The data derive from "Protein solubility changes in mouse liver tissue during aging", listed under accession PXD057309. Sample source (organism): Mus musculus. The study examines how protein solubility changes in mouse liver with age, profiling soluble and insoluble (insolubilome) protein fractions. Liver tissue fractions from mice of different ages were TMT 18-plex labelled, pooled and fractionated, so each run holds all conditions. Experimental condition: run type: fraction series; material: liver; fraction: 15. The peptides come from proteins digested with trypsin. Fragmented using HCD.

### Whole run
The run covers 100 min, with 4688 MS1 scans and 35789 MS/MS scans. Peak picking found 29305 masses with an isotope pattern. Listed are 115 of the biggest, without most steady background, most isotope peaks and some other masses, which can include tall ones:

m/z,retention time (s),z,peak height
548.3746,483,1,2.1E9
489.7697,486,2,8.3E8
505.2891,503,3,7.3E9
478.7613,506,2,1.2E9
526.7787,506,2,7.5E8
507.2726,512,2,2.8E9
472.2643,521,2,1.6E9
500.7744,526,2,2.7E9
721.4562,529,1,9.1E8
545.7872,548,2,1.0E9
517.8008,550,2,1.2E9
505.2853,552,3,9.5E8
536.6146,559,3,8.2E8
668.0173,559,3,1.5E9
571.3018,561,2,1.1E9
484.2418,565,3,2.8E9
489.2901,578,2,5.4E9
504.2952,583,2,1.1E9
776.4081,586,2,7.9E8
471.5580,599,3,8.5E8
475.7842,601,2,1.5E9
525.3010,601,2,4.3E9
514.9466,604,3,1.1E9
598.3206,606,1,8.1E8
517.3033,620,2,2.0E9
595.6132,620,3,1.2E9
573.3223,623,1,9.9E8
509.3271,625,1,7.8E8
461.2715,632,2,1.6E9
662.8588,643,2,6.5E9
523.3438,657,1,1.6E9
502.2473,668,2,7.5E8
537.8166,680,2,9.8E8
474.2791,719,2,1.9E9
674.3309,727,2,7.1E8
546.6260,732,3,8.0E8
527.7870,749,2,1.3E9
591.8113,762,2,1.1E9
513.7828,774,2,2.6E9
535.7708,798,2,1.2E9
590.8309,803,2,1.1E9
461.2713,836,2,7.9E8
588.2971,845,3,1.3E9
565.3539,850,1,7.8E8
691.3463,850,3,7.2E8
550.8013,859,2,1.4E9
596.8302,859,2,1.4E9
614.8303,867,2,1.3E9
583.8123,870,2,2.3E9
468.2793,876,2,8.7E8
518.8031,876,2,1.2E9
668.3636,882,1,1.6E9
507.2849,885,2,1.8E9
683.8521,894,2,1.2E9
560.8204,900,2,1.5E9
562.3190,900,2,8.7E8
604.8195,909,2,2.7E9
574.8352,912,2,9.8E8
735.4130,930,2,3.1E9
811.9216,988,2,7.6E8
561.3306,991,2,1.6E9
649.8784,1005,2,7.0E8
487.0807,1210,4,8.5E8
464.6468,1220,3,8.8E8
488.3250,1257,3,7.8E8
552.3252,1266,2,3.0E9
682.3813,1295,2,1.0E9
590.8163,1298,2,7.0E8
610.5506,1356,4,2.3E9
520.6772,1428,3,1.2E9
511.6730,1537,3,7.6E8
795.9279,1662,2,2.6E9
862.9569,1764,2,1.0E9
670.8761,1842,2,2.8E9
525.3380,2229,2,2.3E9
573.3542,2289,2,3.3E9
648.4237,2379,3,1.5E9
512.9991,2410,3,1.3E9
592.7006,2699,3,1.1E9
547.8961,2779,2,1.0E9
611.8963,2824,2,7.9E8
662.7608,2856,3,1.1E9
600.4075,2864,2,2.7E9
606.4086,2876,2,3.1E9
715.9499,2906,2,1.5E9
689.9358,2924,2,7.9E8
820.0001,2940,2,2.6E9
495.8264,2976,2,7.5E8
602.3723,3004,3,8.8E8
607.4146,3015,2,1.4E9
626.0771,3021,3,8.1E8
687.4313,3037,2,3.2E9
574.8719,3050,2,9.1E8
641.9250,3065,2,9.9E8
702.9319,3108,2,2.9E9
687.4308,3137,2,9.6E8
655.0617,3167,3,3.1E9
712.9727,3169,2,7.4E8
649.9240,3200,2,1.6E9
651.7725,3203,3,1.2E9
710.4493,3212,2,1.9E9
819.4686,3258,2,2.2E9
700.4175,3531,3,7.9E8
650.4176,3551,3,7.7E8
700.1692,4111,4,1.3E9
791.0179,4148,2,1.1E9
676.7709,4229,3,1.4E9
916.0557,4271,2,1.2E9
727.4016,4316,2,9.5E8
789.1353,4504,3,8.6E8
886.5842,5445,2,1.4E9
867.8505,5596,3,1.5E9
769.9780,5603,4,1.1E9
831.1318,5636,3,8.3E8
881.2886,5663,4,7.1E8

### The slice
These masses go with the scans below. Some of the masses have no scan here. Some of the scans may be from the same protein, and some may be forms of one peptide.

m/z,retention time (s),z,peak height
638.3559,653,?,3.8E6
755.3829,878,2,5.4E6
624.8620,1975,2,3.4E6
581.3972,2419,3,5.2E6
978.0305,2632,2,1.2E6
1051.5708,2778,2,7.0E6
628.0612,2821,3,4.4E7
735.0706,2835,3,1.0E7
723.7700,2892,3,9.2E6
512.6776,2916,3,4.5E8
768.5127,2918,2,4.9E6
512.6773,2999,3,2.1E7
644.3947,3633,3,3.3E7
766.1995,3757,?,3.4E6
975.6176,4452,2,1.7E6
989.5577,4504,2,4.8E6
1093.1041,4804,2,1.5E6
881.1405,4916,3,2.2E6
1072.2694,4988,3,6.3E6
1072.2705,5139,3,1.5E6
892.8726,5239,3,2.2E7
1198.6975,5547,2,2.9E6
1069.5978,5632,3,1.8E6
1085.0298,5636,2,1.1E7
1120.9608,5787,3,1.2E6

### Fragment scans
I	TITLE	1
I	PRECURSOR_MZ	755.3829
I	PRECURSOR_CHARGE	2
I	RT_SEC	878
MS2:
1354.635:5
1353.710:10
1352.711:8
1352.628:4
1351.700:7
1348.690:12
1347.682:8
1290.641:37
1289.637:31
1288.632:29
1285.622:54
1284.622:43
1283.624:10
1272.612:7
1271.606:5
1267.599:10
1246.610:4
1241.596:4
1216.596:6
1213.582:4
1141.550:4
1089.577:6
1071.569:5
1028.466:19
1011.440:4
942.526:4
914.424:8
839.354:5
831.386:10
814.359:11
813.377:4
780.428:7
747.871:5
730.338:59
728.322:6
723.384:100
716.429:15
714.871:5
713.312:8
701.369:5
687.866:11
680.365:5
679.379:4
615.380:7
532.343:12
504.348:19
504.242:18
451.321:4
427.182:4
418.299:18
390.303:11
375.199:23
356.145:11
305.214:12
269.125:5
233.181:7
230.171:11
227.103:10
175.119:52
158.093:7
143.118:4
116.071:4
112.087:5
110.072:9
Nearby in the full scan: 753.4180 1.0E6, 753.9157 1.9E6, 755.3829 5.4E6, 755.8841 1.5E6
Marked peaks: 112.087 -> R-NH3 immonium, 158.093 -> y1-NH3, 175.119 -> y1, 305.214 -> tag ion, 356.145 -> int PEE, 375.199 -> y3, 390.303 -> a1, 418.299 -> b1, 427.182 -> int PEEA, 504.242 -> y4, 504.348 -> a2, 532.343 -> b2, 615.380 -> b3-CH4SO, 679.379 -> b3, 713.312 -> y6-NH3, 716.429 -> b4-CH4SO, 723.384 -> precursor-CH4SO++, 730.338 -> y6, 780.428 -> b4, 813.377 -> y7-H2O, 814.359 -> y7-NH3, 831.386 -> y7, 914.424 -> y8-CH4SO, 942.526 -> b6-CH4SO, 1028.466 -> y9-CH4SO, 1071.569 -> b7-CH4SO
Top hit: (+304.21)-LNM(+15.99)TPEEAER - 99%

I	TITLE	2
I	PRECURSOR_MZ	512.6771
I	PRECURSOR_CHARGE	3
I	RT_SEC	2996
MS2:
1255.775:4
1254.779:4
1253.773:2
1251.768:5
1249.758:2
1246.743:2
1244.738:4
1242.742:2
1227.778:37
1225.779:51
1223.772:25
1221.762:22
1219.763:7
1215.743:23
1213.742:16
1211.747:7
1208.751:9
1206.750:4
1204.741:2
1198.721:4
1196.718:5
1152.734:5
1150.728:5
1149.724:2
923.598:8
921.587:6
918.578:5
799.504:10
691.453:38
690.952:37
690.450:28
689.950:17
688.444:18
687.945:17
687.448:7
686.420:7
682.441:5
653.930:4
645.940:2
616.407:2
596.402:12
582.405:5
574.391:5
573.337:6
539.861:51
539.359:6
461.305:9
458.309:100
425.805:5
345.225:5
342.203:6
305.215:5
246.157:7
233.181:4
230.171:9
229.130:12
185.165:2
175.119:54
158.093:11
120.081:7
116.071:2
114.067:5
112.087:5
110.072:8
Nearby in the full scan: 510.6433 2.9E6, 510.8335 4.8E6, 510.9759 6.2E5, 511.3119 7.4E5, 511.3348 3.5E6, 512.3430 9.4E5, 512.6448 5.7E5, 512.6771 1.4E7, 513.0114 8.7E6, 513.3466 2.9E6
Marked peaks: 112.087 -> R-NH3 immonium, 158.093 -> y1-NH3, 175.119 -> y1, 229.130 -> y2-NH3, 246.157 -> y2, 305.215 -> tag ion, 342.203 -> int LLD, 345.225 -> y3, 425.805 -> b2++, 458.309 -> y4, 539.861 -> b4++, 573.337 -> y5, 596.402 -> b5++, 645.940 -> b6++, 686.420 -> y6, 799.504 -> y7
Top hit: (+304.21)-K(+304.21)LLDIVAR - 99%

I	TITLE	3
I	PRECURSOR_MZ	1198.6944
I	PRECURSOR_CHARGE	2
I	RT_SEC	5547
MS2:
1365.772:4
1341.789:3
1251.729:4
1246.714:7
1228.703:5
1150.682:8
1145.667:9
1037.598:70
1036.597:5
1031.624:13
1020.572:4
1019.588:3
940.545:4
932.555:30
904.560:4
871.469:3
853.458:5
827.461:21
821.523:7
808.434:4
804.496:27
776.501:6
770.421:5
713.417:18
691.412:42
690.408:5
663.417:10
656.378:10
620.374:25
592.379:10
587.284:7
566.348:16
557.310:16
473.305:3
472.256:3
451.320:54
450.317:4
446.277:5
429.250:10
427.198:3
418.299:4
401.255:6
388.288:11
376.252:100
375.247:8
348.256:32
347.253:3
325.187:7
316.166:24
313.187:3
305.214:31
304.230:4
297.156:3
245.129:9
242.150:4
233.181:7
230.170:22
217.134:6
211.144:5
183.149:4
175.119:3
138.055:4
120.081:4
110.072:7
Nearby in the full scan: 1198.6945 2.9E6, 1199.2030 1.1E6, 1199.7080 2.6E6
Marked peaks: 120.081 -> F immonium, 183.149 -> int LP-CO, 211.144 -> int LP, 217.134 -> int PF-CO, 242.150 -> int LQ, 245.129 -> int PF, 305.214 -> tag ion, 313.187 -> int ALQ, 316.166 -> int PFA, 325.187 -> int PLN, 348.256 -> a1, 376.252 -> b1, 429.250 -> int PFAL, 451.320 -> y1, 472.256 -> int PLNF, 473.305 -> b2, 557.310 -> int PFALQ, 566.348 -> y2, 587.284 -> int PLNFD, 592.379 -> a3, 620.374 -> b3, 656.378 -> int PFALQV, 663.417 -> a4, 691.412 -> b4, 713.417 -> y3, 776.501 -> a5, 804.496 -> b5, 827.461 -> y4, 904.560 -> a6, 932.555 -> b6, 940.545 -> y5, 1019.588 -> y6-H2O, 1020.572 -> y6-NH3, 1031.624 -> b7, 1037.598 -> y6, 1145.667 -> b8, 1150.682 -> y7, 1228.703 -> b9-H2O, 1246.714 -> b9, 1251.729 -> y8, 1341.789 -> b10-H2O, 1365.772 -> y9
Top hit: (+304.21)-APFALQVNTLPLNFDK(+304.21) - 99%

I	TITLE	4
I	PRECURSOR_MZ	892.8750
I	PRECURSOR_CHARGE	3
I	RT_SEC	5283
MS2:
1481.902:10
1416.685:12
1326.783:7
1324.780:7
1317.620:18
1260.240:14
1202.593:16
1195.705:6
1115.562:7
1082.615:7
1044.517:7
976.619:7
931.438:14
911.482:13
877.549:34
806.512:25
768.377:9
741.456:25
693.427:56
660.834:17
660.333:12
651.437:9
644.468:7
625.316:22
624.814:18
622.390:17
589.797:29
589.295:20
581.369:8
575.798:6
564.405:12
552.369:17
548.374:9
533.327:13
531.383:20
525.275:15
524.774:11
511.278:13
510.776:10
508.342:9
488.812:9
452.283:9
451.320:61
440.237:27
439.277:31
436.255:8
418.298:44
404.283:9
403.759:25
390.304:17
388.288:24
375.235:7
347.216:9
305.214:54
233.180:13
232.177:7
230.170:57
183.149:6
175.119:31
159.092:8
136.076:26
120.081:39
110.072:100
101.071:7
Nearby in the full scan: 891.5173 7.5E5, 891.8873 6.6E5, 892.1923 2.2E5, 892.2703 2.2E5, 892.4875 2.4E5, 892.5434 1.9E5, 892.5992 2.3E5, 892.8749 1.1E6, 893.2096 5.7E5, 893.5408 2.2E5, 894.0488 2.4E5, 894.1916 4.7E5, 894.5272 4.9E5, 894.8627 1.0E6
Marked peaks: 101.071 -> Q immonium, 136.076 -> Y immonium, 305.214 -> tag ion, 390.304 -> a1, 418.298 -> b1, 451.320 -> y1, 531.383 -> b2, 552.369 -> y2, 644.468 -> b3, 651.437 -> y3, 741.456 -> b10++, 1082.615 -> y7, 1195.705 -> y8, 1481.902 -> b10
Top hit: (+304.21)-LLLQEVRLPDLPGNYVTK(+304.21) - 90%

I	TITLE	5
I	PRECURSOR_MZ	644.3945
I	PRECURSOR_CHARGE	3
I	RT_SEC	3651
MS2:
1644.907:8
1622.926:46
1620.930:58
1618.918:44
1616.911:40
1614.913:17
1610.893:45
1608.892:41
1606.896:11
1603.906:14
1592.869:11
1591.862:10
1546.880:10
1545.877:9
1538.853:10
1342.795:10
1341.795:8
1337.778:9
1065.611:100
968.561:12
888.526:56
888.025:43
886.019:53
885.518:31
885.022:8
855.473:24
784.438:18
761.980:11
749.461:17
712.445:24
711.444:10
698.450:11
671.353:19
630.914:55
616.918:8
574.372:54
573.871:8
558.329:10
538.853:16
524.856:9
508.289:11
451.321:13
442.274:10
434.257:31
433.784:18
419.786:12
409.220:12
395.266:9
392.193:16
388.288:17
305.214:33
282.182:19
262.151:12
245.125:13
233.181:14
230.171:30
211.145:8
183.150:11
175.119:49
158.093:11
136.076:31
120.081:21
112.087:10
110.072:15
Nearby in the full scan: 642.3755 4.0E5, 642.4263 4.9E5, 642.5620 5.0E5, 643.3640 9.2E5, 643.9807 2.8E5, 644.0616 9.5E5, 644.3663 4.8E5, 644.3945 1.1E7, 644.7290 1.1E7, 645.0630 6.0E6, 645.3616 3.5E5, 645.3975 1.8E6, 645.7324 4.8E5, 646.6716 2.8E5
Marked peaks: 112.087 -> R-NH3 immonium, 120.081 -> F immonium, 136.076 -> Y immonium, 158.093 -> y1-NH3, 175.119 -> y1, 183.150 -> int PL-CO, 211.145 -> int PL, 245.125 -> y2-NH3, 262.151 -> y2, 282.182 -> int PLA, 305.214 -> tag ion, 392.193 -> y3-NH3, 395.266 -> int PLAL, 409.220 -> y3, 433.784 -> b2++, 434.257 -> b1, 508.289 -> y4, 538.853 -> b4++, 558.329 -> int PLALY, 574.372 -> b5++, 630.914 -> b6++, 671.353 -> y5, 712.445 -> b7++, 749.461 -> y10++, 761.980 -> b8++, 784.438 -> y6, 855.473 -> y7, 968.561 -> y8, 1065.611 -> y9
Top hit: (+304.21)-EK(+304.21)PLALYVFSR - 99%

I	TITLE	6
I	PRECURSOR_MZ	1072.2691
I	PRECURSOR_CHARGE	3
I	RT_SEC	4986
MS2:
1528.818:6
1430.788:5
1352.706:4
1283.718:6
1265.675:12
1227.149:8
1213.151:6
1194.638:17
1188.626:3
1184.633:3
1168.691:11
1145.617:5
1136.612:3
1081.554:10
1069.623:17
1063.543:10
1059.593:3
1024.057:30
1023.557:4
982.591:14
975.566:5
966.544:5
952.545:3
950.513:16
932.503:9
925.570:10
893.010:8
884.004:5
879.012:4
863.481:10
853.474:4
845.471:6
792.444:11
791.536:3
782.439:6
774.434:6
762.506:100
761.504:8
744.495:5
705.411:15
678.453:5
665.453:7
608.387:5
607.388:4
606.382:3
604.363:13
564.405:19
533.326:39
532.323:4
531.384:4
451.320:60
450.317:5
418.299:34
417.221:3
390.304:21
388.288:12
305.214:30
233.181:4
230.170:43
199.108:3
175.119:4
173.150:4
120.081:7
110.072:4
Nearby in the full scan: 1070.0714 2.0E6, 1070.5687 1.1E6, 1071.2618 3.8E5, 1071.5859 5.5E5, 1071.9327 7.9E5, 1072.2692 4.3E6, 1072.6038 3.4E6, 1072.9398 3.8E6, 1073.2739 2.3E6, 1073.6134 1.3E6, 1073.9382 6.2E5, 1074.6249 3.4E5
Marked peaks: 120.081 -> F immonium, 199.108 -> int PT, 305.214 -> tag ion, 390.304 -> a1, 418.299 -> b1, 451.320 -> y1, 533.326 -> b2, 564.405 -> y2, 604.363 -> b3, 665.453 -> y3, 705.411 -> b4, 744.495 -> y4-H2O, 762.506 -> y4, 774.434 -> b5-H2O, 782.439 -> int SK(+304.21)FD, 792.444 -> b5, 845.471 -> b6-H2O, 863.481 -> b6, 884.004 -> b12-H2O++, 893.010 -> b12++, 925.570 -> y5, 932.503 -> b7-H2O, 950.513 -> b7, 966.544 -> b13++, 975.566 -> y12++, 982.591 -> y6, 1024.057 -> b14++, 1063.543 -> b8-H2O, 1069.623 -> y7, 1081.554 -> b8, 1136.612 -> b17-H2O++, 1145.617 -> b17++, 1168.691 -> y8, 1194.638 -> b9, 1227.149 -> b18++, 1265.675 -> b10, 1283.718 -> y9, 1352.706 -> b11, 1430.788 -> y10
Top hit: (+304.21)-IDATSASMLASK(+304.21)FDVSGYPTIK(+304.21) - 99%

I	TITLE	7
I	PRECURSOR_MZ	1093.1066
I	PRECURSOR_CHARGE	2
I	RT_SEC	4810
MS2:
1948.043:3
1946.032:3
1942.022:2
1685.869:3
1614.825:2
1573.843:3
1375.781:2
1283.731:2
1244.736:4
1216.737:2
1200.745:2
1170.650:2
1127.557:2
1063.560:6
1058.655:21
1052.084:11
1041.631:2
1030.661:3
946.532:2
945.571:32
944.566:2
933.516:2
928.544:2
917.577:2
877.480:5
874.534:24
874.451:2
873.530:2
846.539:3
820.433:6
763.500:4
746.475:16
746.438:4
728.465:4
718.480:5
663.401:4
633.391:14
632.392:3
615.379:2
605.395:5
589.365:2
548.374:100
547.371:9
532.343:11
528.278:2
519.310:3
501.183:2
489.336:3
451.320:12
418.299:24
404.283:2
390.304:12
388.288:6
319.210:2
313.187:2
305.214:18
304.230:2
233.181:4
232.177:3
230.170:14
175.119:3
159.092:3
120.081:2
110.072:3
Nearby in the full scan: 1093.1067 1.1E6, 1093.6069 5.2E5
Marked peaks: 159.092 -> W immonium, 305.214 -> tag ion, 313.187 -> int LQA, 390.304 -> a1, 418.299 -> b1, 451.320 -> y1, 532.343 -> b2, 548.374 -> y2, 605.395 -> a3, 615.379 -> b3-H2O, 633.391 -> b3, 663.401 -> y3, 718.480 -> a4, 728.465 -> b4-H2O, 746.438 -> y4-CH4SO, 746.475 -> b4, 846.539 -> a5, 874.534 -> b5, 877.480 -> y5-CH4SO, 917.577 -> a6, 928.544 -> b6-NH3, 945.571 -> b6, 1030.661 -> a7, 1041.631 -> b7-NH3, 1058.655 -> b7, 1063.560 -> y6-CH4SO, 1127.557 -> y6, 1216.737 -> a8, 1244.736 -> b8, 1375.781 -> b9, 1573.843 -> b11-CH4SO
Top hit: (+304.21)-INTLQAIWMM(+15.99)DPK(+304.21) - 90%; else (+304.21)-INTLQAIWM(+15.99)MDPK(+304.21) - 5%
The site of the modification is ambiguous.

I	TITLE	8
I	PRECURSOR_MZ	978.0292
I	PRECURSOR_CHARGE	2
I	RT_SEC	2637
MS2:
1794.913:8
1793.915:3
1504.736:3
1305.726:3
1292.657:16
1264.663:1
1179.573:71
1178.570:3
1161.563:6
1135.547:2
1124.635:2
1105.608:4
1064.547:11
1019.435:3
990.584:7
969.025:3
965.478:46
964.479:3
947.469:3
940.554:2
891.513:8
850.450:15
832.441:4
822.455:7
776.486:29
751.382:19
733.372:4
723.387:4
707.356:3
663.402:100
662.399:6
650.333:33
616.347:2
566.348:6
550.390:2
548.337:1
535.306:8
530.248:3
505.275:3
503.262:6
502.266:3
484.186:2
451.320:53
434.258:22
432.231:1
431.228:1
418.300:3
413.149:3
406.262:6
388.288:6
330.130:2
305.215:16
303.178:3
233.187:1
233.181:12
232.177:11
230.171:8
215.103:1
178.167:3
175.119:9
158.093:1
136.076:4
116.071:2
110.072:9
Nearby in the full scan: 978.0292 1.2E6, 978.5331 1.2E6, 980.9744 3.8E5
Marked peaks: 215.103 -> int VD, 305.215 -> tag ion, 330.130 -> int DVD, 406.262 -> a1, 434.258 -> b1, 451.320 -> y1, 535.306 -> b2, 548.337 -> y2-H2O, 566.348 -> y2, 650.333 -> b3, 663.402 -> y3, 723.387 -> a4, 733.372 -> b4-H2O, 751.382 -> b4, 776.486 -> y4, 822.455 -> a5, 832.441 -> b5-H2O, 850.450 -> b5, 891.513 -> y5, 947.469 -> b6-H2O, 965.478 -> b6, 969.025 -> precursor-H2O++, 990.584 -> y6, 1064.547 -> b7, 1105.608 -> y7, 1161.563 -> b8-H2O, 1179.573 -> b8, 1264.663 -> a9, 1292.657 -> b9, 1305.726 -> y9, 1504.736 -> b11
Top hit: (+304.21)-ETDTVDVDIPDK(+304.21) - 99%

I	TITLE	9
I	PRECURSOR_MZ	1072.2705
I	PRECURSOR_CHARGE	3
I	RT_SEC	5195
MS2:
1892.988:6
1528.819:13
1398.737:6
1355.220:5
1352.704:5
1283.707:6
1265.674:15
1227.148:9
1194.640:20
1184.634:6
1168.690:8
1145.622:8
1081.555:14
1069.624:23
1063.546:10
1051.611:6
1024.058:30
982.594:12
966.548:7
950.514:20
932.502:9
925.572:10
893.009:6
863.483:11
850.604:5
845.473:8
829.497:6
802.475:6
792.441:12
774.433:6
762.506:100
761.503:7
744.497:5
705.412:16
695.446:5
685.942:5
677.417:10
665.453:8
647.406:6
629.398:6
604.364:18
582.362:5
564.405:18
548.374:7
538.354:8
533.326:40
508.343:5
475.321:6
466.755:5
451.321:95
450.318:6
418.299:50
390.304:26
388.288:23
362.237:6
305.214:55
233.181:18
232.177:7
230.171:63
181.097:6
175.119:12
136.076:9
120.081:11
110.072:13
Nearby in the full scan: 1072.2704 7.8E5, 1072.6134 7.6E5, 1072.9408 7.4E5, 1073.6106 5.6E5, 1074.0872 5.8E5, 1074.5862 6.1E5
The same precursor as scan 6, but 3 min later. The peaks in common include that scan's y1, y2, y3, y4, y5, y6, y7 and y8.
Marked peaks: 120.081 -> F immonium, 136.076 -> Y immonium, 305.214 -> tag ion, 390.304 -> a1, 418.299 -> b1, 451.321 -> y1, 533.326 -> b2, 564.405 -> y2, 604.364 -> b3, 665.453 -> y3, 677.417 -> a4, 705.412 -> b4, 744.497 -> y4-H2O, 762.506 -> y4, 774.433 -> b5-H2O, 792.441 -> b5, 845.473 -> b6-H2O, 863.483 -> b6, 893.009 -> b12++, 925.572 -> y5, 932.502 -> b7-H2O, 950.514 -> b7, 966.548 -> b13++, 982.594 -> y6, 1024.058 -> b14++, 1051.611 -> y7-H2O, 1063.546 -> b8-H2O, 1069.624 -> y7, 1081.555 -> b8, 1145.622 -> b17++, 1168.690 -> y8, 1194.640 -> b9, 1227.148 -> b18++, 1265.674 -> b10, 1352.704 -> b11
Top hit: (+304.21)-IDATSASMLASK(+304.21)FDVSGYPTIK(+304.21) - 99%

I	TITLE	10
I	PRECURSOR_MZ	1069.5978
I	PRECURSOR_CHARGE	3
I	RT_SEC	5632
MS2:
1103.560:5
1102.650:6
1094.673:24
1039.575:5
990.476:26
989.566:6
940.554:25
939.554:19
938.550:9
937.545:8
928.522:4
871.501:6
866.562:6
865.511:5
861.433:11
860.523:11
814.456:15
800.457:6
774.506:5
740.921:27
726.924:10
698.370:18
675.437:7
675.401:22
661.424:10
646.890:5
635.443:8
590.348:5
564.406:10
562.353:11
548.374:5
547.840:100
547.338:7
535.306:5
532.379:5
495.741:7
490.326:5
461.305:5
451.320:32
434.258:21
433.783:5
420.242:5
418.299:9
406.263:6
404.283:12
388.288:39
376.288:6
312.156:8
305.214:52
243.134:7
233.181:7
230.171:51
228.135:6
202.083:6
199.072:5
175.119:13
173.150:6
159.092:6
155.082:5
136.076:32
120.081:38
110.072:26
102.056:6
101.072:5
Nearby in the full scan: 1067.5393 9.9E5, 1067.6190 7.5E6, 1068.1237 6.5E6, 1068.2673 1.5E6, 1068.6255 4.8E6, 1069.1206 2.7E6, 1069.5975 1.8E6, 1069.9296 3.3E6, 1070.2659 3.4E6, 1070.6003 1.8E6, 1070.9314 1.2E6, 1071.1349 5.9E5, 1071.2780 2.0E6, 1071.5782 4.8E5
Marked peaks: 102.056 -> E immonium, 120.081 -> F immonium, 136.076 -> Y immonium, 305.214 -> tag ion, 406.263 -> a1, 433.783 -> b2++, 434.258 -> b1, 490.326 -> b3++, 547.840 -> b4++, 646.890 -> b6++, 661.424 -> int K(+304.21)LD, 675.401 -> b7++, 675.437 -> int LEK(+304.21), 740.921 -> b8++, 774.506 -> int LEK(+304.21)V, 814.456 -> b9++, 860.523 -> y4, 866.562 -> b2, 989.566 -> y5, 1094.673 -> b4, 1102.650 -> y6
Top hit: (+304.21)-EK(+304.21)LDPTGMFLNSYLEK(+304.21)VFY - 99%

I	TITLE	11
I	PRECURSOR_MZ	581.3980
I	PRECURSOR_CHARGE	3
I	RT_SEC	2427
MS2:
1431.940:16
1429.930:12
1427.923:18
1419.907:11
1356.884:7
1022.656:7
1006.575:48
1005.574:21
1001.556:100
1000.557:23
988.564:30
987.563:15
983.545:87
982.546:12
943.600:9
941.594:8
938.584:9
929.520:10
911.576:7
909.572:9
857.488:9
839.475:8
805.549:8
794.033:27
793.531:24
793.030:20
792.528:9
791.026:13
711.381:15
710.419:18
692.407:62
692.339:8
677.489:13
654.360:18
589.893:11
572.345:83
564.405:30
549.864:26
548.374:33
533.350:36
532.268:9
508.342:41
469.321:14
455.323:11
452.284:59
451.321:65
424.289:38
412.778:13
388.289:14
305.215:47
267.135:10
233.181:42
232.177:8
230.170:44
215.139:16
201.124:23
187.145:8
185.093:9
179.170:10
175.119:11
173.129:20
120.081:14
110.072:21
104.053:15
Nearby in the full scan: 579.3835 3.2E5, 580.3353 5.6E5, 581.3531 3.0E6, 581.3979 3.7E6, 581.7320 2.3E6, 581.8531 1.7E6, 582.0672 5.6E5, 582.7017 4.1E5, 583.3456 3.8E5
Marked peaks: 305.215 -> tag ion, 412.778 -> b2++, 451.321 -> y1, 469.321 -> b3++, 533.350 -> b4++, 564.405 -> y2, 589.893 -> b5++, 677.489 -> y3, 805.549 -> y4
Top hit: (+304.21)-K(+304.21)SIQIIK(+304.21) - 85%

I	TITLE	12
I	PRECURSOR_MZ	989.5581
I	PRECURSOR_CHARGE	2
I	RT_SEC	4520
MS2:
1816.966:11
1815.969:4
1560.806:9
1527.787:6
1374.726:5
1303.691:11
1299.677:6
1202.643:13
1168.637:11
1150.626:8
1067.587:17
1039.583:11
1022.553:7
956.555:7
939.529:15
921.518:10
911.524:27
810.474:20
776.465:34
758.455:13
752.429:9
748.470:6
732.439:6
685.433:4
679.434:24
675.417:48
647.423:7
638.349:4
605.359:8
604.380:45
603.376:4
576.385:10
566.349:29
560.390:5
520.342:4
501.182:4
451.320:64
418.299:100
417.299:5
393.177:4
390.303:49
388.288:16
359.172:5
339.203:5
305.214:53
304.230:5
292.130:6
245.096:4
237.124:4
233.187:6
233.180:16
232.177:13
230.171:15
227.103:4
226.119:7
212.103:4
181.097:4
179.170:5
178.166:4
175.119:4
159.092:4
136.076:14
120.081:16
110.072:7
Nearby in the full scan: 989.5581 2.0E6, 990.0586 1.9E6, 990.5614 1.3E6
Marked peaks: 136.076 -> Y immonium, 159.092 -> W immonium, 292.130 -> int YQ, 305.214 -> tag ion, 359.172 -> int WAT, 390.303 -> a1, 393.177 -> int TYQ, 418.299 -> b1, 451.320 -> y1, 566.349 -> y2, 576.385 -> a2, 604.380 -> b2, 647.423 -> a3, 675.417 -> b3, 679.434 -> y3, 748.470 -> a4, 758.455 -> b4-H2O, 776.465 -> b4, 810.474 -> y4, 911.524 -> y5, 921.518 -> b5-H2O, 939.529 -> b5, 1022.553 -> y6-NH3, 1039.583 -> y6, 1067.587 -> b6, 1150.626 -> b7-H2O, 1168.637 -> b7, 1202.643 -> y7, 1299.677 -> b8, 1303.691 -> y8, 1374.726 -> y9, 1527.787 -> b10, 1560.806 -> y10
Top hit: (+304.21)-IWATYQTMLDK(+304.21) - 99%

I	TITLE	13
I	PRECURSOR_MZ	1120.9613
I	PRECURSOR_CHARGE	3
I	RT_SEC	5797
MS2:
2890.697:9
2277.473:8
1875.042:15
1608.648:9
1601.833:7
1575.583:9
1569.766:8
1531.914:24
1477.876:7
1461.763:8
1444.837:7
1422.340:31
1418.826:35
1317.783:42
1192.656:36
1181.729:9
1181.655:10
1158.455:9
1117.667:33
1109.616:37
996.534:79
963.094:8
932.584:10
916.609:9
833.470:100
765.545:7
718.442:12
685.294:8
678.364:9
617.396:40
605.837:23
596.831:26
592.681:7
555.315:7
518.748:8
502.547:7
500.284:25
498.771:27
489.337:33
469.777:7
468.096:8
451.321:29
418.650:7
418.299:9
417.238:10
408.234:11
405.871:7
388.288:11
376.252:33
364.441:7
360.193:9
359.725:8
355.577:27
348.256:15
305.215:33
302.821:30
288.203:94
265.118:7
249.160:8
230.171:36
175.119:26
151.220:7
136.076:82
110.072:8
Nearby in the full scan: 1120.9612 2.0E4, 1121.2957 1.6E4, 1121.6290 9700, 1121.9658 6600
Marked peaks: 136.076 -> Y immonium, 175.119 -> y1, 265.118 -> int TY, 288.203 -> y2, 305.215 -> tag ion, 348.256 -> a1, 376.252 -> b1, 489.337 -> b2, 500.284 -> y4, 617.396 -> b3, 718.442 -> b4, 833.470 -> b5, 932.584 -> y5, 996.534 -> b6, 1109.616 -> b7, 1117.667 -> y7, 1192.656 -> b8-H2O, 1317.783 -> y9, 1418.826 -> y10, 1531.914 -> y11, 1601.833 -> b11, 1875.042 -> y14
Top hit: (+304.21)-ALQTDYITYIDDLLTSINAK(+304.21)PDLR - 99%

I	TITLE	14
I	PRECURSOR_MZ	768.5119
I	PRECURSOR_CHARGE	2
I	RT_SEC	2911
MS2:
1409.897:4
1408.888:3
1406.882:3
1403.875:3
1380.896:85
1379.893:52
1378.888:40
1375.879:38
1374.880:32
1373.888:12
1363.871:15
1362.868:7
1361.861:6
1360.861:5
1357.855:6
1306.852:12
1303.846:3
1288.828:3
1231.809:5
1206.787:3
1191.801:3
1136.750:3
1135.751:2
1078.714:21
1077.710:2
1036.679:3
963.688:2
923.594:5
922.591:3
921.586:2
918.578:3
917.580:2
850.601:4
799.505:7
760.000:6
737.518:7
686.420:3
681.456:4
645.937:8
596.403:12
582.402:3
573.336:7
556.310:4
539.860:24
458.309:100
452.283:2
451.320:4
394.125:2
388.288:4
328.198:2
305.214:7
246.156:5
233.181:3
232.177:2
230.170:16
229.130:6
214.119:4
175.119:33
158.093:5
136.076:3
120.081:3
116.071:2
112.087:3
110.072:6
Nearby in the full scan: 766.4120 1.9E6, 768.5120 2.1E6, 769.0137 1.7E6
The same neutral mass as scan 2, in a different charge state. Shared peaks include scan 2's b5++, b6++, y1, y2, y4, y5, y6 and y7.
Marked peaks: 112.087 -> R-NH3 immonium, 158.093 -> y1-NH3, 175.119 -> y1, 229.130 -> y2-NH3, 246.156 -> y2, 305.214 -> tag ion, 328.198 -> y3-NH3, 458.309 -> y4, 539.860 -> b4++, 556.310 -> y5-NH3, 573.336 -> y5, 596.403 -> b5++, 645.937 -> b6++, 681.456 -> b7++, 686.420 -> y6, 737.518 -> b1, 760.000 -> precursor-NH3++, 799.505 -> y7, 850.601 -> b2, 963.688 -> b3, 1078.714 -> b4, 1191.801 -> b5
Top hit: (+304.21)-K(+304.21)LLDIVAR - 99%

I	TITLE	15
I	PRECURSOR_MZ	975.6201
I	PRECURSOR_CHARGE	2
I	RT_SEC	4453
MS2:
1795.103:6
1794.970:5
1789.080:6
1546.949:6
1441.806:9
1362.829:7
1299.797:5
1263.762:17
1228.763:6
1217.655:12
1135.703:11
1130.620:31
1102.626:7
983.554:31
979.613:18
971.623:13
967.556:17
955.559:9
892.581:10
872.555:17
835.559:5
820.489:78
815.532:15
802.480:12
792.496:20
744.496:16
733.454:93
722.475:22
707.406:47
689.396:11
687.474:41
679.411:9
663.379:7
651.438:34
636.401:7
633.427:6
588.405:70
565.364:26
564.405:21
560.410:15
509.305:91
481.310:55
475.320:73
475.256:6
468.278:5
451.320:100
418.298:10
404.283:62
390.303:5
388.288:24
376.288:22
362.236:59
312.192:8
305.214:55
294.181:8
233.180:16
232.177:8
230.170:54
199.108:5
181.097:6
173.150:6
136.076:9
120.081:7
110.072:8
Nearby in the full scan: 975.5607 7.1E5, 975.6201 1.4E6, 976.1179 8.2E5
Marked peaks: 305.214 -> tag ion, 376.288 -> a1, 404.283 -> b1, 451.320 -> y1, 475.320 -> b2, 481.310 -> y7-H2O++, 560.410 -> a3, 564.405 -> y2, 588.405 -> b3, 633.427 -> y3-H2O, 651.438 -> y3, 687.474 -> b4, 722.475 -> y4, 744.496 -> b5, 815.532 -> b6, 835.559 -> y5, 872.555 -> b7, 892.581 -> y6, 971.623 -> b8, 979.613 -> y7, 1135.703 -> y9, 1228.763 -> b11, 1263.762 -> y11, 1299.797 -> b12, 1362.829 -> y12, 1546.949 -> y14
Top hit: (+304.21)-VAIVGAGVSGLASIK(+304.21) - 99%
Apparently also in the isolation window: (+304.21)-GFPTIYFSPANK(+304.21) (2+, m/z 975.55): 509.305 -> b2, 565.364 -> y2, 636.401 -> y3, 707.406 -> b4, 733.454 -> y4, 820.489 -> b5, 967.556 -> y6, 983.554 -> b6, 1130.620 -> b7, 1217.655 -> b8, 1441.806 -> y10

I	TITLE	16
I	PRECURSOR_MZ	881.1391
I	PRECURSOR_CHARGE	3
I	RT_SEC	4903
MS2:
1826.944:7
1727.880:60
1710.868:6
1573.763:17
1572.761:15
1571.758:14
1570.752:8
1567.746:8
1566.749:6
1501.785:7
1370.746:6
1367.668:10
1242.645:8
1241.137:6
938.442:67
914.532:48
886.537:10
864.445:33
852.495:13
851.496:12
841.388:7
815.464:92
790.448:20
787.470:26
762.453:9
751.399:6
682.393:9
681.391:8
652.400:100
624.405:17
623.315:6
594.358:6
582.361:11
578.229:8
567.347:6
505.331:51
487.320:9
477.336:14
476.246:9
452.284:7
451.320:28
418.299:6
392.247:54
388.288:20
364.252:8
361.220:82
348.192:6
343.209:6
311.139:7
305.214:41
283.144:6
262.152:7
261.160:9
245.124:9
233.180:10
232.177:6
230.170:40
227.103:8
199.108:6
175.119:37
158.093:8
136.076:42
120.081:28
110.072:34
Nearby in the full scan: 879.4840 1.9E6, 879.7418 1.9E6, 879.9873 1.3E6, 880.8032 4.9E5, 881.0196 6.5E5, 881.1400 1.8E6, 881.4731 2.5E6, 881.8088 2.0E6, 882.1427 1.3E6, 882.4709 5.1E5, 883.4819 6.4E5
Marked peaks: 120.081 -> F immonium, 136.076 -> Y immonium, 158.093 -> y1-NH3, 175.119 -> y1, 199.108 -> int PE-CO, 227.103 -> int PE, 245.124 -> y2-NH3, 261.160 -> int IF, 262.152 -> y2, 283.144 -> int FY-CO, 305.214 -> tag ion, 311.139 -> int FY, 343.209 -> y3-H2O, 361.220 -> y3, 364.252 -> a1, 392.247 -> b1, 476.246 -> y4, 477.336 -> a2, 487.320 -> b2-H2O, 505.331 -> b2, 578.229 -> int PSMFD, 623.315 -> y5, 624.405 -> a3, 652.400 -> b3, 751.399 -> y10++, 787.470 -> a4, 790.448 -> int PEMK(+304.21), 815.464 -> b4, 841.388 -> y7, 852.495 -> b9++, 864.445 -> y12++, 886.537 -> a5, 914.532 -> b5, 938.442 -> y8, 1370.746 -> y9, 1501.785 -> y10, 1710.868 -> y12-NH3, 1727.880 -> y12, 1826.944 -> y13
Top hit: (+304.21)-SIFYVPEMK(+304.21)PSMFDVSR - 99%

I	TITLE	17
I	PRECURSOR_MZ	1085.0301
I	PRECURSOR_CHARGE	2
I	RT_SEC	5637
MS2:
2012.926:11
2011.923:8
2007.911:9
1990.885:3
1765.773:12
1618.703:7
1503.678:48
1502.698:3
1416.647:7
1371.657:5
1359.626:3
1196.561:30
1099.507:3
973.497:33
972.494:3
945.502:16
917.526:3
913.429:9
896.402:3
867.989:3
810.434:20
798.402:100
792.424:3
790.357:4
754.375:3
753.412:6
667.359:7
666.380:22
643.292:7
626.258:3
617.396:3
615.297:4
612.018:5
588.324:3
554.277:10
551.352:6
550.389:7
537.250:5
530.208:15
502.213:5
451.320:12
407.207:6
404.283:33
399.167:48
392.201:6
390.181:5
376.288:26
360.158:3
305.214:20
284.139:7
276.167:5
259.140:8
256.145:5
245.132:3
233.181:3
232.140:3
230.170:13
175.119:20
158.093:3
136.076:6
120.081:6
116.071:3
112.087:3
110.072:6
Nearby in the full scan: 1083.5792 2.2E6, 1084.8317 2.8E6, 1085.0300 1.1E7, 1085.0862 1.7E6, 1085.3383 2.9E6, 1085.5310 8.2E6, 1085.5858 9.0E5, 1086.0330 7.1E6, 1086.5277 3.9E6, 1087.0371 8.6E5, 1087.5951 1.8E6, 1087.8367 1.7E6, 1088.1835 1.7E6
Marked peaks: 112.087 -> R-NH3 immonium, 120.081 -> F immonium, 136.076 -> Y immonium, 158.093 -> y1-NH3, 175.119 -> y1, 245.132 -> int MI, 256.145 -> int PW-CO, 259.140 -> y2-NH3, 276.167 -> y2, 284.139 -> int PW, 305.214 -> tag ion, 360.158 -> int DMI, 376.288 -> a1, 390.181 -> y3-NH3, 392.201 -> int MIF, 399.167 -> int PWD, 404.283 -> b1, 407.207 -> y3, 530.208 -> int PWDM, 537.250 -> y4-NH3, 551.352 -> b2, 554.277 -> y4, 643.292 -> int PWDMI, 666.380 -> b3, 667.359 -> y5, 753.412 -> b4, 790.357 -> int PWDMIF, 792.424 -> b5-H2O, 798.402 -> y6, 810.434 -> b5, 896.402 -> y7-NH3, 913.429 -> y7, 945.502 -> a6, 973.497 -> b6, 1099.507 -> y8, 1196.561 -> y9, 1359.626 -> y10, 1371.657 -> b9, 1416.647 -> y11, 1502.698 -> b10, 1503.678 -> y12, 1618.703 -> y13, 1765.773 -> y14
Top hit: (+304.21)-VFDSGYPWDMIFMTR - 99%

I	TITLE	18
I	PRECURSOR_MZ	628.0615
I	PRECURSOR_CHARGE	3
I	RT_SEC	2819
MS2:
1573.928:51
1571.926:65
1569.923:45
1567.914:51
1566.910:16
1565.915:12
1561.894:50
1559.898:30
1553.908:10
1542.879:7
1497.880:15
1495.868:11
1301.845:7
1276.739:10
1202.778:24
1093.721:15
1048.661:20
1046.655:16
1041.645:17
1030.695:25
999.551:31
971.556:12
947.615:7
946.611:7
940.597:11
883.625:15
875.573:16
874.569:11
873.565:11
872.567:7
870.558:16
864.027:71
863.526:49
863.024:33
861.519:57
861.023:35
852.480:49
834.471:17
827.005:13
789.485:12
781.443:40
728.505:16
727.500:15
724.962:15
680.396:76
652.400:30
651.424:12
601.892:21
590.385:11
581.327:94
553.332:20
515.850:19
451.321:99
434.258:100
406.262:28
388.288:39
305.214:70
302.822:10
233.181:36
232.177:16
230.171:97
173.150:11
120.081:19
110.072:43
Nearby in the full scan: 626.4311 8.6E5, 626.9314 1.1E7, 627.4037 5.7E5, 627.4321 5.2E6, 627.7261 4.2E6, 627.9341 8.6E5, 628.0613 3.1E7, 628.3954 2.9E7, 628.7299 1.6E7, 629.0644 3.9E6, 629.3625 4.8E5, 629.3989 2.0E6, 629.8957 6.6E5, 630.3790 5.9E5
Marked peaks: 120.081 -> F immonium, 305.214 -> tag ion, 406.262 -> a1, 434.258 -> b1, 451.321 -> y1, 515.850 -> y3++, 553.332 -> a2, 581.327 -> b2, 601.892 -> y5++, 651.424 -> y6++, 652.400 -> a3, 680.396 -> b3, 724.962 -> y7++, 781.443 -> b4, 834.471 -> b5-H2O, 852.480 -> b5, 883.625 -> y2, 971.556 -> a6, 999.551 -> b6, 1030.695 -> y3, 1202.778 -> y5, 1301.845 -> y6
Top hit: (+304.21)-EFVTAFK(+304.21)K(+304.21) - 99%

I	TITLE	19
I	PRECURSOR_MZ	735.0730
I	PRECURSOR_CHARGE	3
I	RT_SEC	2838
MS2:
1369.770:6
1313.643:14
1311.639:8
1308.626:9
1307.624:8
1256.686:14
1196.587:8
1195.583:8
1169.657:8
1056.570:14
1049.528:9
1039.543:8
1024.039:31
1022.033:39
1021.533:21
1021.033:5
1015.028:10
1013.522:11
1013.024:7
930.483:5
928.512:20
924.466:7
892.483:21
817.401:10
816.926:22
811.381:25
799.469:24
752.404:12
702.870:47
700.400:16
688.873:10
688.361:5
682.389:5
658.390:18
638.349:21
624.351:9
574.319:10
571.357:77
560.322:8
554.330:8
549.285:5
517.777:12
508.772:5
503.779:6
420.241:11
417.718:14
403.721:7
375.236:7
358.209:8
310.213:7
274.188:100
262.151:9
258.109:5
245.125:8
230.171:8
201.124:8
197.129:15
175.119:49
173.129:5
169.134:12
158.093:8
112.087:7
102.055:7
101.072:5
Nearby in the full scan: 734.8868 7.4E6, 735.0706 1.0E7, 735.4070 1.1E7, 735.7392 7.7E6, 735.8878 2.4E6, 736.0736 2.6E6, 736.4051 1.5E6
Marked peaks: 101.072 -> Q immonium, 102.055 -> E immonium, 112.087 -> R-NH3 immonium, 158.093 -> y1-NH3, 169.134 -> int PV-CO, 173.129 -> int IS-CO, 175.119 -> y1, 197.129 -> int PV, 201.124 -> int IS, 245.125 -> y2-NH3, 258.109 -> int QE, 262.151 -> y2, 310.213 -> int PVI, 358.209 -> y3-NH3, 375.236 -> y3, 417.718 -> b4++, 420.241 -> b1, 508.772 -> b6-H2O++, 517.777 -> b6++, 554.330 -> y5-NH3, 571.357 -> y5, 574.319 -> b7++, 638.349 -> b8++, 682.389 -> y6-H2O, 688.361 -> b3-NH3, 700.400 -> y6, 702.870 -> b9++, 752.404 -> b10++, 799.469 -> y7, 816.926 -> b11++, 817.401 -> b4-NH3, 892.483 -> y15++, 928.512 -> y8, 930.483 -> b5-NH3, 1039.543 -> y9-NH3, 1056.570 -> y9, 1169.657 -> y10, 1256.686 -> y11, 1369.770 -> y12
Top hit: (+304.21)-DREEISLQEVEPVISR - 98%
Apparently also in the isolation window: (+304.21)-DEFDIVGDVR (2+, m/z 734.89): 274.188 -> y2, 549.285 -> b2, 658.390 -> y6, 811.381 -> b4, 924.466 -> b5, 1049.528 -> y9, 1195.583 -> b8

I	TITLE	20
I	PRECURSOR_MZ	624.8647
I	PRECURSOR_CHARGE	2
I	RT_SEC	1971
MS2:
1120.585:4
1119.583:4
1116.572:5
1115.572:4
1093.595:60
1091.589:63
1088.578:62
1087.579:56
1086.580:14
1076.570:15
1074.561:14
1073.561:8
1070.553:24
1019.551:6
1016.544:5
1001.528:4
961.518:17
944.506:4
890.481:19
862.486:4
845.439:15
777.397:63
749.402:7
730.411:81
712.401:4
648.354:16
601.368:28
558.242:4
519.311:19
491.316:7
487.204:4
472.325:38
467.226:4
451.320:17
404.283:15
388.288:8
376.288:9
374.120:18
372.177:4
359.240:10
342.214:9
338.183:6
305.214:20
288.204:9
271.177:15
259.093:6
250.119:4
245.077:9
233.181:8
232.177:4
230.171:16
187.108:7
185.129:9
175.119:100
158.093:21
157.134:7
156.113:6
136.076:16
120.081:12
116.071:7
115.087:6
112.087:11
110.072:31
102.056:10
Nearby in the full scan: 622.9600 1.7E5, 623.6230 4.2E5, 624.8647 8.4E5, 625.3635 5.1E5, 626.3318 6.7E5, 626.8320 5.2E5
Marked peaks: 102.056 -> E immonium, 112.087 -> R-NH3 immonium, 157.134 -> int IA-CO, 158.093 -> y1-NH3, 175.119 -> y1, 185.129 -> int IA, 245.077 -> int DE, 259.093 -> int EE, 271.177 -> y2-NH3, 288.204 -> y2, 305.214 -> tag ion, 342.214 -> y3-NH3, 359.240 -> y3, 372.177 -> int EEI, 374.120 -> int DEE, 376.288 -> a1, 404.283 -> b1, 472.325 -> y4, 487.204 -> int DEEI, 491.316 -> a2, 519.311 -> b2, 601.368 -> y5, 648.354 -> b3, 712.401 -> y6-H2O, 730.411 -> y6, 749.402 -> a4, 777.397 -> b4, 845.439 -> y7, 862.486 -> a5, 890.481 -> b5, 961.518 -> b6
Top hit: (+304.21)-VDEEIALR - 99%

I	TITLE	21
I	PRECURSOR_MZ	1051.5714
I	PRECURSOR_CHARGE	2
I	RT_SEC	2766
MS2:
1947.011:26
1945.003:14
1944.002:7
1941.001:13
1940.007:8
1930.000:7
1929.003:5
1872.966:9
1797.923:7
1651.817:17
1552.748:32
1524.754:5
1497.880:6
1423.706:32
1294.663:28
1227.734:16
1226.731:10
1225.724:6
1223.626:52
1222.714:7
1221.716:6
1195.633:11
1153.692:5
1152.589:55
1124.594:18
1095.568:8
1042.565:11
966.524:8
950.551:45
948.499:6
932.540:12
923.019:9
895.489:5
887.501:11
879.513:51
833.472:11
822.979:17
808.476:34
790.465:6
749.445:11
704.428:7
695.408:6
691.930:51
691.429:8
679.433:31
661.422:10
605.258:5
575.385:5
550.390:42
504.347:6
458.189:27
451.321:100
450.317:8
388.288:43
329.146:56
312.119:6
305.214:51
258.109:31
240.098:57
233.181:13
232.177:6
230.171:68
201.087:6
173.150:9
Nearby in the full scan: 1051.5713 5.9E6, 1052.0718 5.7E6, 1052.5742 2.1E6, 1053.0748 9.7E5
Marked peaks: 201.087 -> int AE, 240.098 -> b2-H2O, 258.109 -> b2, 305.214 -> tag ion, 312.119 -> b3-NH3, 329.146 -> b3, 451.321 -> y1, 458.189 -> b4, 504.347 -> int K(+304.21)A, 550.390 -> y2, 575.385 -> int K(+304.21)AA, 605.258 -> b5, 661.422 -> y3-H2O, 679.433 -> y3, 691.930 -> y7++, 695.408 -> int FDK(+304.21), 704.428 -> int K(+304.21)AAE, 749.445 -> y8++, 790.465 -> y4-H2O, 808.476 -> y4, 822.979 -> y9++, 879.513 -> y5, 887.501 -> y10++, 923.019 -> y11++, 932.540 -> y6-H2O, 950.551 -> y6, 1042.565 -> precursor-H2O++, 1124.594 -> a7, 1152.589 -> b7, 1195.633 -> a8, 1223.626 -> b8, 1294.663 -> b9, 1423.706 -> b10, 1497.880 -> y8, 1524.754 -> a11, 1552.748 -> b11, 1651.817 -> b12
Top hit: (+42.01)-SQAEFDK(+304.21)AAEEVK(+304.21) - 99%

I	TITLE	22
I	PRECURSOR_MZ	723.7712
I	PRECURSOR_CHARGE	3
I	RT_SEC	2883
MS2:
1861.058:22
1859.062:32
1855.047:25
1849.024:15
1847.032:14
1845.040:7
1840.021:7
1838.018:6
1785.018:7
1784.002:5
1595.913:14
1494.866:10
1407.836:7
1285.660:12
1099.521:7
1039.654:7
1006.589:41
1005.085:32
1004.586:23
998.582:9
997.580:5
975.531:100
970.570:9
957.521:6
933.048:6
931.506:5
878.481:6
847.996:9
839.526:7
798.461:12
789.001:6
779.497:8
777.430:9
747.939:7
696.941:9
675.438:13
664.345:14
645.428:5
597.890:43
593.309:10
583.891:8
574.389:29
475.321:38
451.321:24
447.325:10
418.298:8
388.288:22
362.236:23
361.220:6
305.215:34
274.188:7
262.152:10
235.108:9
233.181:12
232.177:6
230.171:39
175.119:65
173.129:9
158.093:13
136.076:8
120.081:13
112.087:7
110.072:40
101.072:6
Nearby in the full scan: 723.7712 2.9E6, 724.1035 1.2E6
Marked peaks: 112.087 -> R-NH3 immonium, 158.093 -> y1-NH3, 175.119 -> y1, 274.188 -> y2, 305.215 -> tag ion, 361.220 -> y3, 362.236 -> b1, 447.325 -> a2, 475.321 -> b2, 574.389 -> b3, 593.309 -> y5, 597.890 -> b6++, 664.345 -> y6, 675.438 -> b4, 696.941 -> b8++, 747.939 -> y11++, 777.430 -> y7, 789.001 -> b10++, 798.461 -> y12++, 839.526 -> b11++, 847.996 -> y13++, 878.481 -> y8, 957.521 -> y9-H2O, 975.531 -> y9, 1407.836 -> y10, 1494.866 -> y11, 1595.913 -> y12
Top hit: (+304.21)-GLVTSK(+304.21)PTLATMSVR - 99%

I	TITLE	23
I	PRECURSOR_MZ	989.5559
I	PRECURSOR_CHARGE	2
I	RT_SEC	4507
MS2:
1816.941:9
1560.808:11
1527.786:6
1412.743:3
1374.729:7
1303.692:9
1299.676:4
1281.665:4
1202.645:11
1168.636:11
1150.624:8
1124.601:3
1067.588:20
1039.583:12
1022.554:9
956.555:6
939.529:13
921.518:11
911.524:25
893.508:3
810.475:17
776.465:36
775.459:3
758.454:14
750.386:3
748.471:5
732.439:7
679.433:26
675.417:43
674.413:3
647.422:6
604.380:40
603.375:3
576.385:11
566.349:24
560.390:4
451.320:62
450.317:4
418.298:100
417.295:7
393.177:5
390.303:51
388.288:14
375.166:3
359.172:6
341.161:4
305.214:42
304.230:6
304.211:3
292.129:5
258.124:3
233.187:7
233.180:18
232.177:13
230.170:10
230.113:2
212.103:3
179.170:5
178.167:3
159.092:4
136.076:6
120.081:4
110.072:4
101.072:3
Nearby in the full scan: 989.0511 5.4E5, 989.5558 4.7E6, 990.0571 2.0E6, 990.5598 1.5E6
Same precursor as scan 12 and at about the same time. Shared peaks include that scan's y3, y4, y5, y6, y7, y8, y9 and y10.
Marked peaks: 101.072 -> Q immonium, 136.076 -> Y immonium, 159.092 -> W immonium, 212.103 -> int QT-H2O, 230.113 -> int QT, 258.124 -> int WA, 292.129 -> int YQ, 305.214 -> tag ion, 341.161 -> int WAT-H2O, 359.172 -> int WAT, 375.166 -> int TYQ-H2O, 390.303 -> a1, 393.177 -> int TYQ, 418.298 -> b1, 451.320 -> y1, 566.349 -> y2, 576.385 -> a2, 604.380 -> b2, 647.422 -> a3, 675.417 -> b3, 679.433 -> y3, 748.471 -> a4, 758.454 -> b4-H2O, 776.465 -> b4, 810.475 -> y4, 893.508 -> y5-H2O, 911.524 -> y5, 921.518 -> b5-H2O, 939.529 -> b5, 1022.554 -> y6-NH3, 1039.583 -> y6, 1067.588 -> b6, 1150.624 -> b7-H2O, 1168.636 -> b7, 1202.645 -> y7, 1281.665 -> b8-H2O, 1299.676 -> b8, 1303.692 -> y8, 1374.729 -> y9, 1527.786 -> b10, 1560.808 -> y10
Top hit: (+304.21)-IWATYQTMLDK(+304.21) - 99%

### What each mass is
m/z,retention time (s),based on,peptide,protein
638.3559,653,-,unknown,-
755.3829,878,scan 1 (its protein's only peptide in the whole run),(+304.21)-LNM(+15.99)TPEEAER,Eif3e (rests on one peptide)
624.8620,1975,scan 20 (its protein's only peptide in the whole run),(+304.21)-VDEEIALR,Ppp3cb (rests on one peptide)
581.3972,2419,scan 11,(+304.21)-K(+304.21)SIQIIK(+304.21),Pzp (or a close relative)
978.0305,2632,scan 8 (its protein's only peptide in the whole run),(+304.21)-ETDTVDVDIPDK(+304.21),Abcc6 (rests on one peptide)
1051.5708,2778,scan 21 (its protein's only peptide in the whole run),(+42.01)-SQAEFDK(+304.21)AAEEVK(+304.21),Dbi (rests on one peptide)
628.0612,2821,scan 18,(+304.21)-EFVTAFK(+304.21)K(+304.21),Pdia4
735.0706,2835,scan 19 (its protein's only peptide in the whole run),(+304.21)-DREEISLQEVEPVISR,Tor2a (rests on one peptide)
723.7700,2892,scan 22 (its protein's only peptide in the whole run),(+304.21)-GLVTSK(+304.21)PTLATMSVR,Nisch (rests on one peptide)
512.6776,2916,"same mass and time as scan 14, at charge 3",(+304.21)-K(+304.21)LLDIVAR,Trap1
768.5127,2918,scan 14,(+304.21)-K(+304.21)LLDIVAR,Trap1
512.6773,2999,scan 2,(+304.21)-K(+304.21)LLDIVAR,Trap1
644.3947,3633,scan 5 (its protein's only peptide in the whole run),(+304.21)-EK(+304.21)PLALYVFSR,Aldh3a2 (rests on one peptide)
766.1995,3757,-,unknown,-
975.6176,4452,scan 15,(+304.21)-VAIVGAGVSGLASIK(+304.21),Fmo1
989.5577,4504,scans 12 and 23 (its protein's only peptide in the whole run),(+304.21)-IWATYQTMLDK(+304.21),Col18a1 (rests on one peptide)
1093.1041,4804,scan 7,(+304.21)-INTLQAIWMM(+15.99)DPK(+304.21) (site uncertain),Trap1
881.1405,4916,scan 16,(+304.21)-SIFYVPEMK(+304.21)PSMFDVSR,Trap1
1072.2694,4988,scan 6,(+304.21)-IDATSASMLASK(+304.21)FDVSGYPTIK(+304.21),Pdia4
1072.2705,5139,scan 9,(+304.21)-IDATSASMLASK(+304.21)FDVSGYPTIK(+304.21),Pdia4
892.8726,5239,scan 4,(+304.21)-LLLQEVRLPDLPGNYVTK(+304.21),Pzp
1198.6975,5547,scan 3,(+304.21)-APFALQVNTLPLNFDK(+304.21),Pzp
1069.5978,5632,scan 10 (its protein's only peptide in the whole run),(+304.21)-EK(+304.21)LDPTGMFLNSYLEK(+304.21)VFY,Gulo (rests on one peptide)
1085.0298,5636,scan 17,(+304.21)-VFDSGYPWDMIFMTR,Fmo1
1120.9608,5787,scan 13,(+304.21)-ALQTDYITYIDDLLTSINAK(+304.21)PDLR,Fmo1

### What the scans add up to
- Scans 2, 7, 14 and 16: 3 peptides of Heat shock protein 75 kDa, mitochondrial (Trap1, Q9CQN1). These scans cover residues 98-105, 294-306 and 343-359 of its 706 residues.
- Scans 3, 4 and 11: 3 peptides of Pregnancy zone protein (Pzp, Q61838). These scans cover residues 116-122, 1316-1333 and 1358-1373 of its 1495 residues. 1 of the peptides could also come from a close relative.
- Scans 6, 9 and 18: 2 peptides of Protein disulfide-isomerase A4 (Pdia4, P08003). These scans cover residues 113-134 and 493-500 of its 638 residues.
- Scans 13, 15 and 17: 3 peptides of Flavin-containing monooxygenase 1 (Fmo1, P50285). These scans cover residues 5-19, 224-238 and 427-450 of its 532 residues.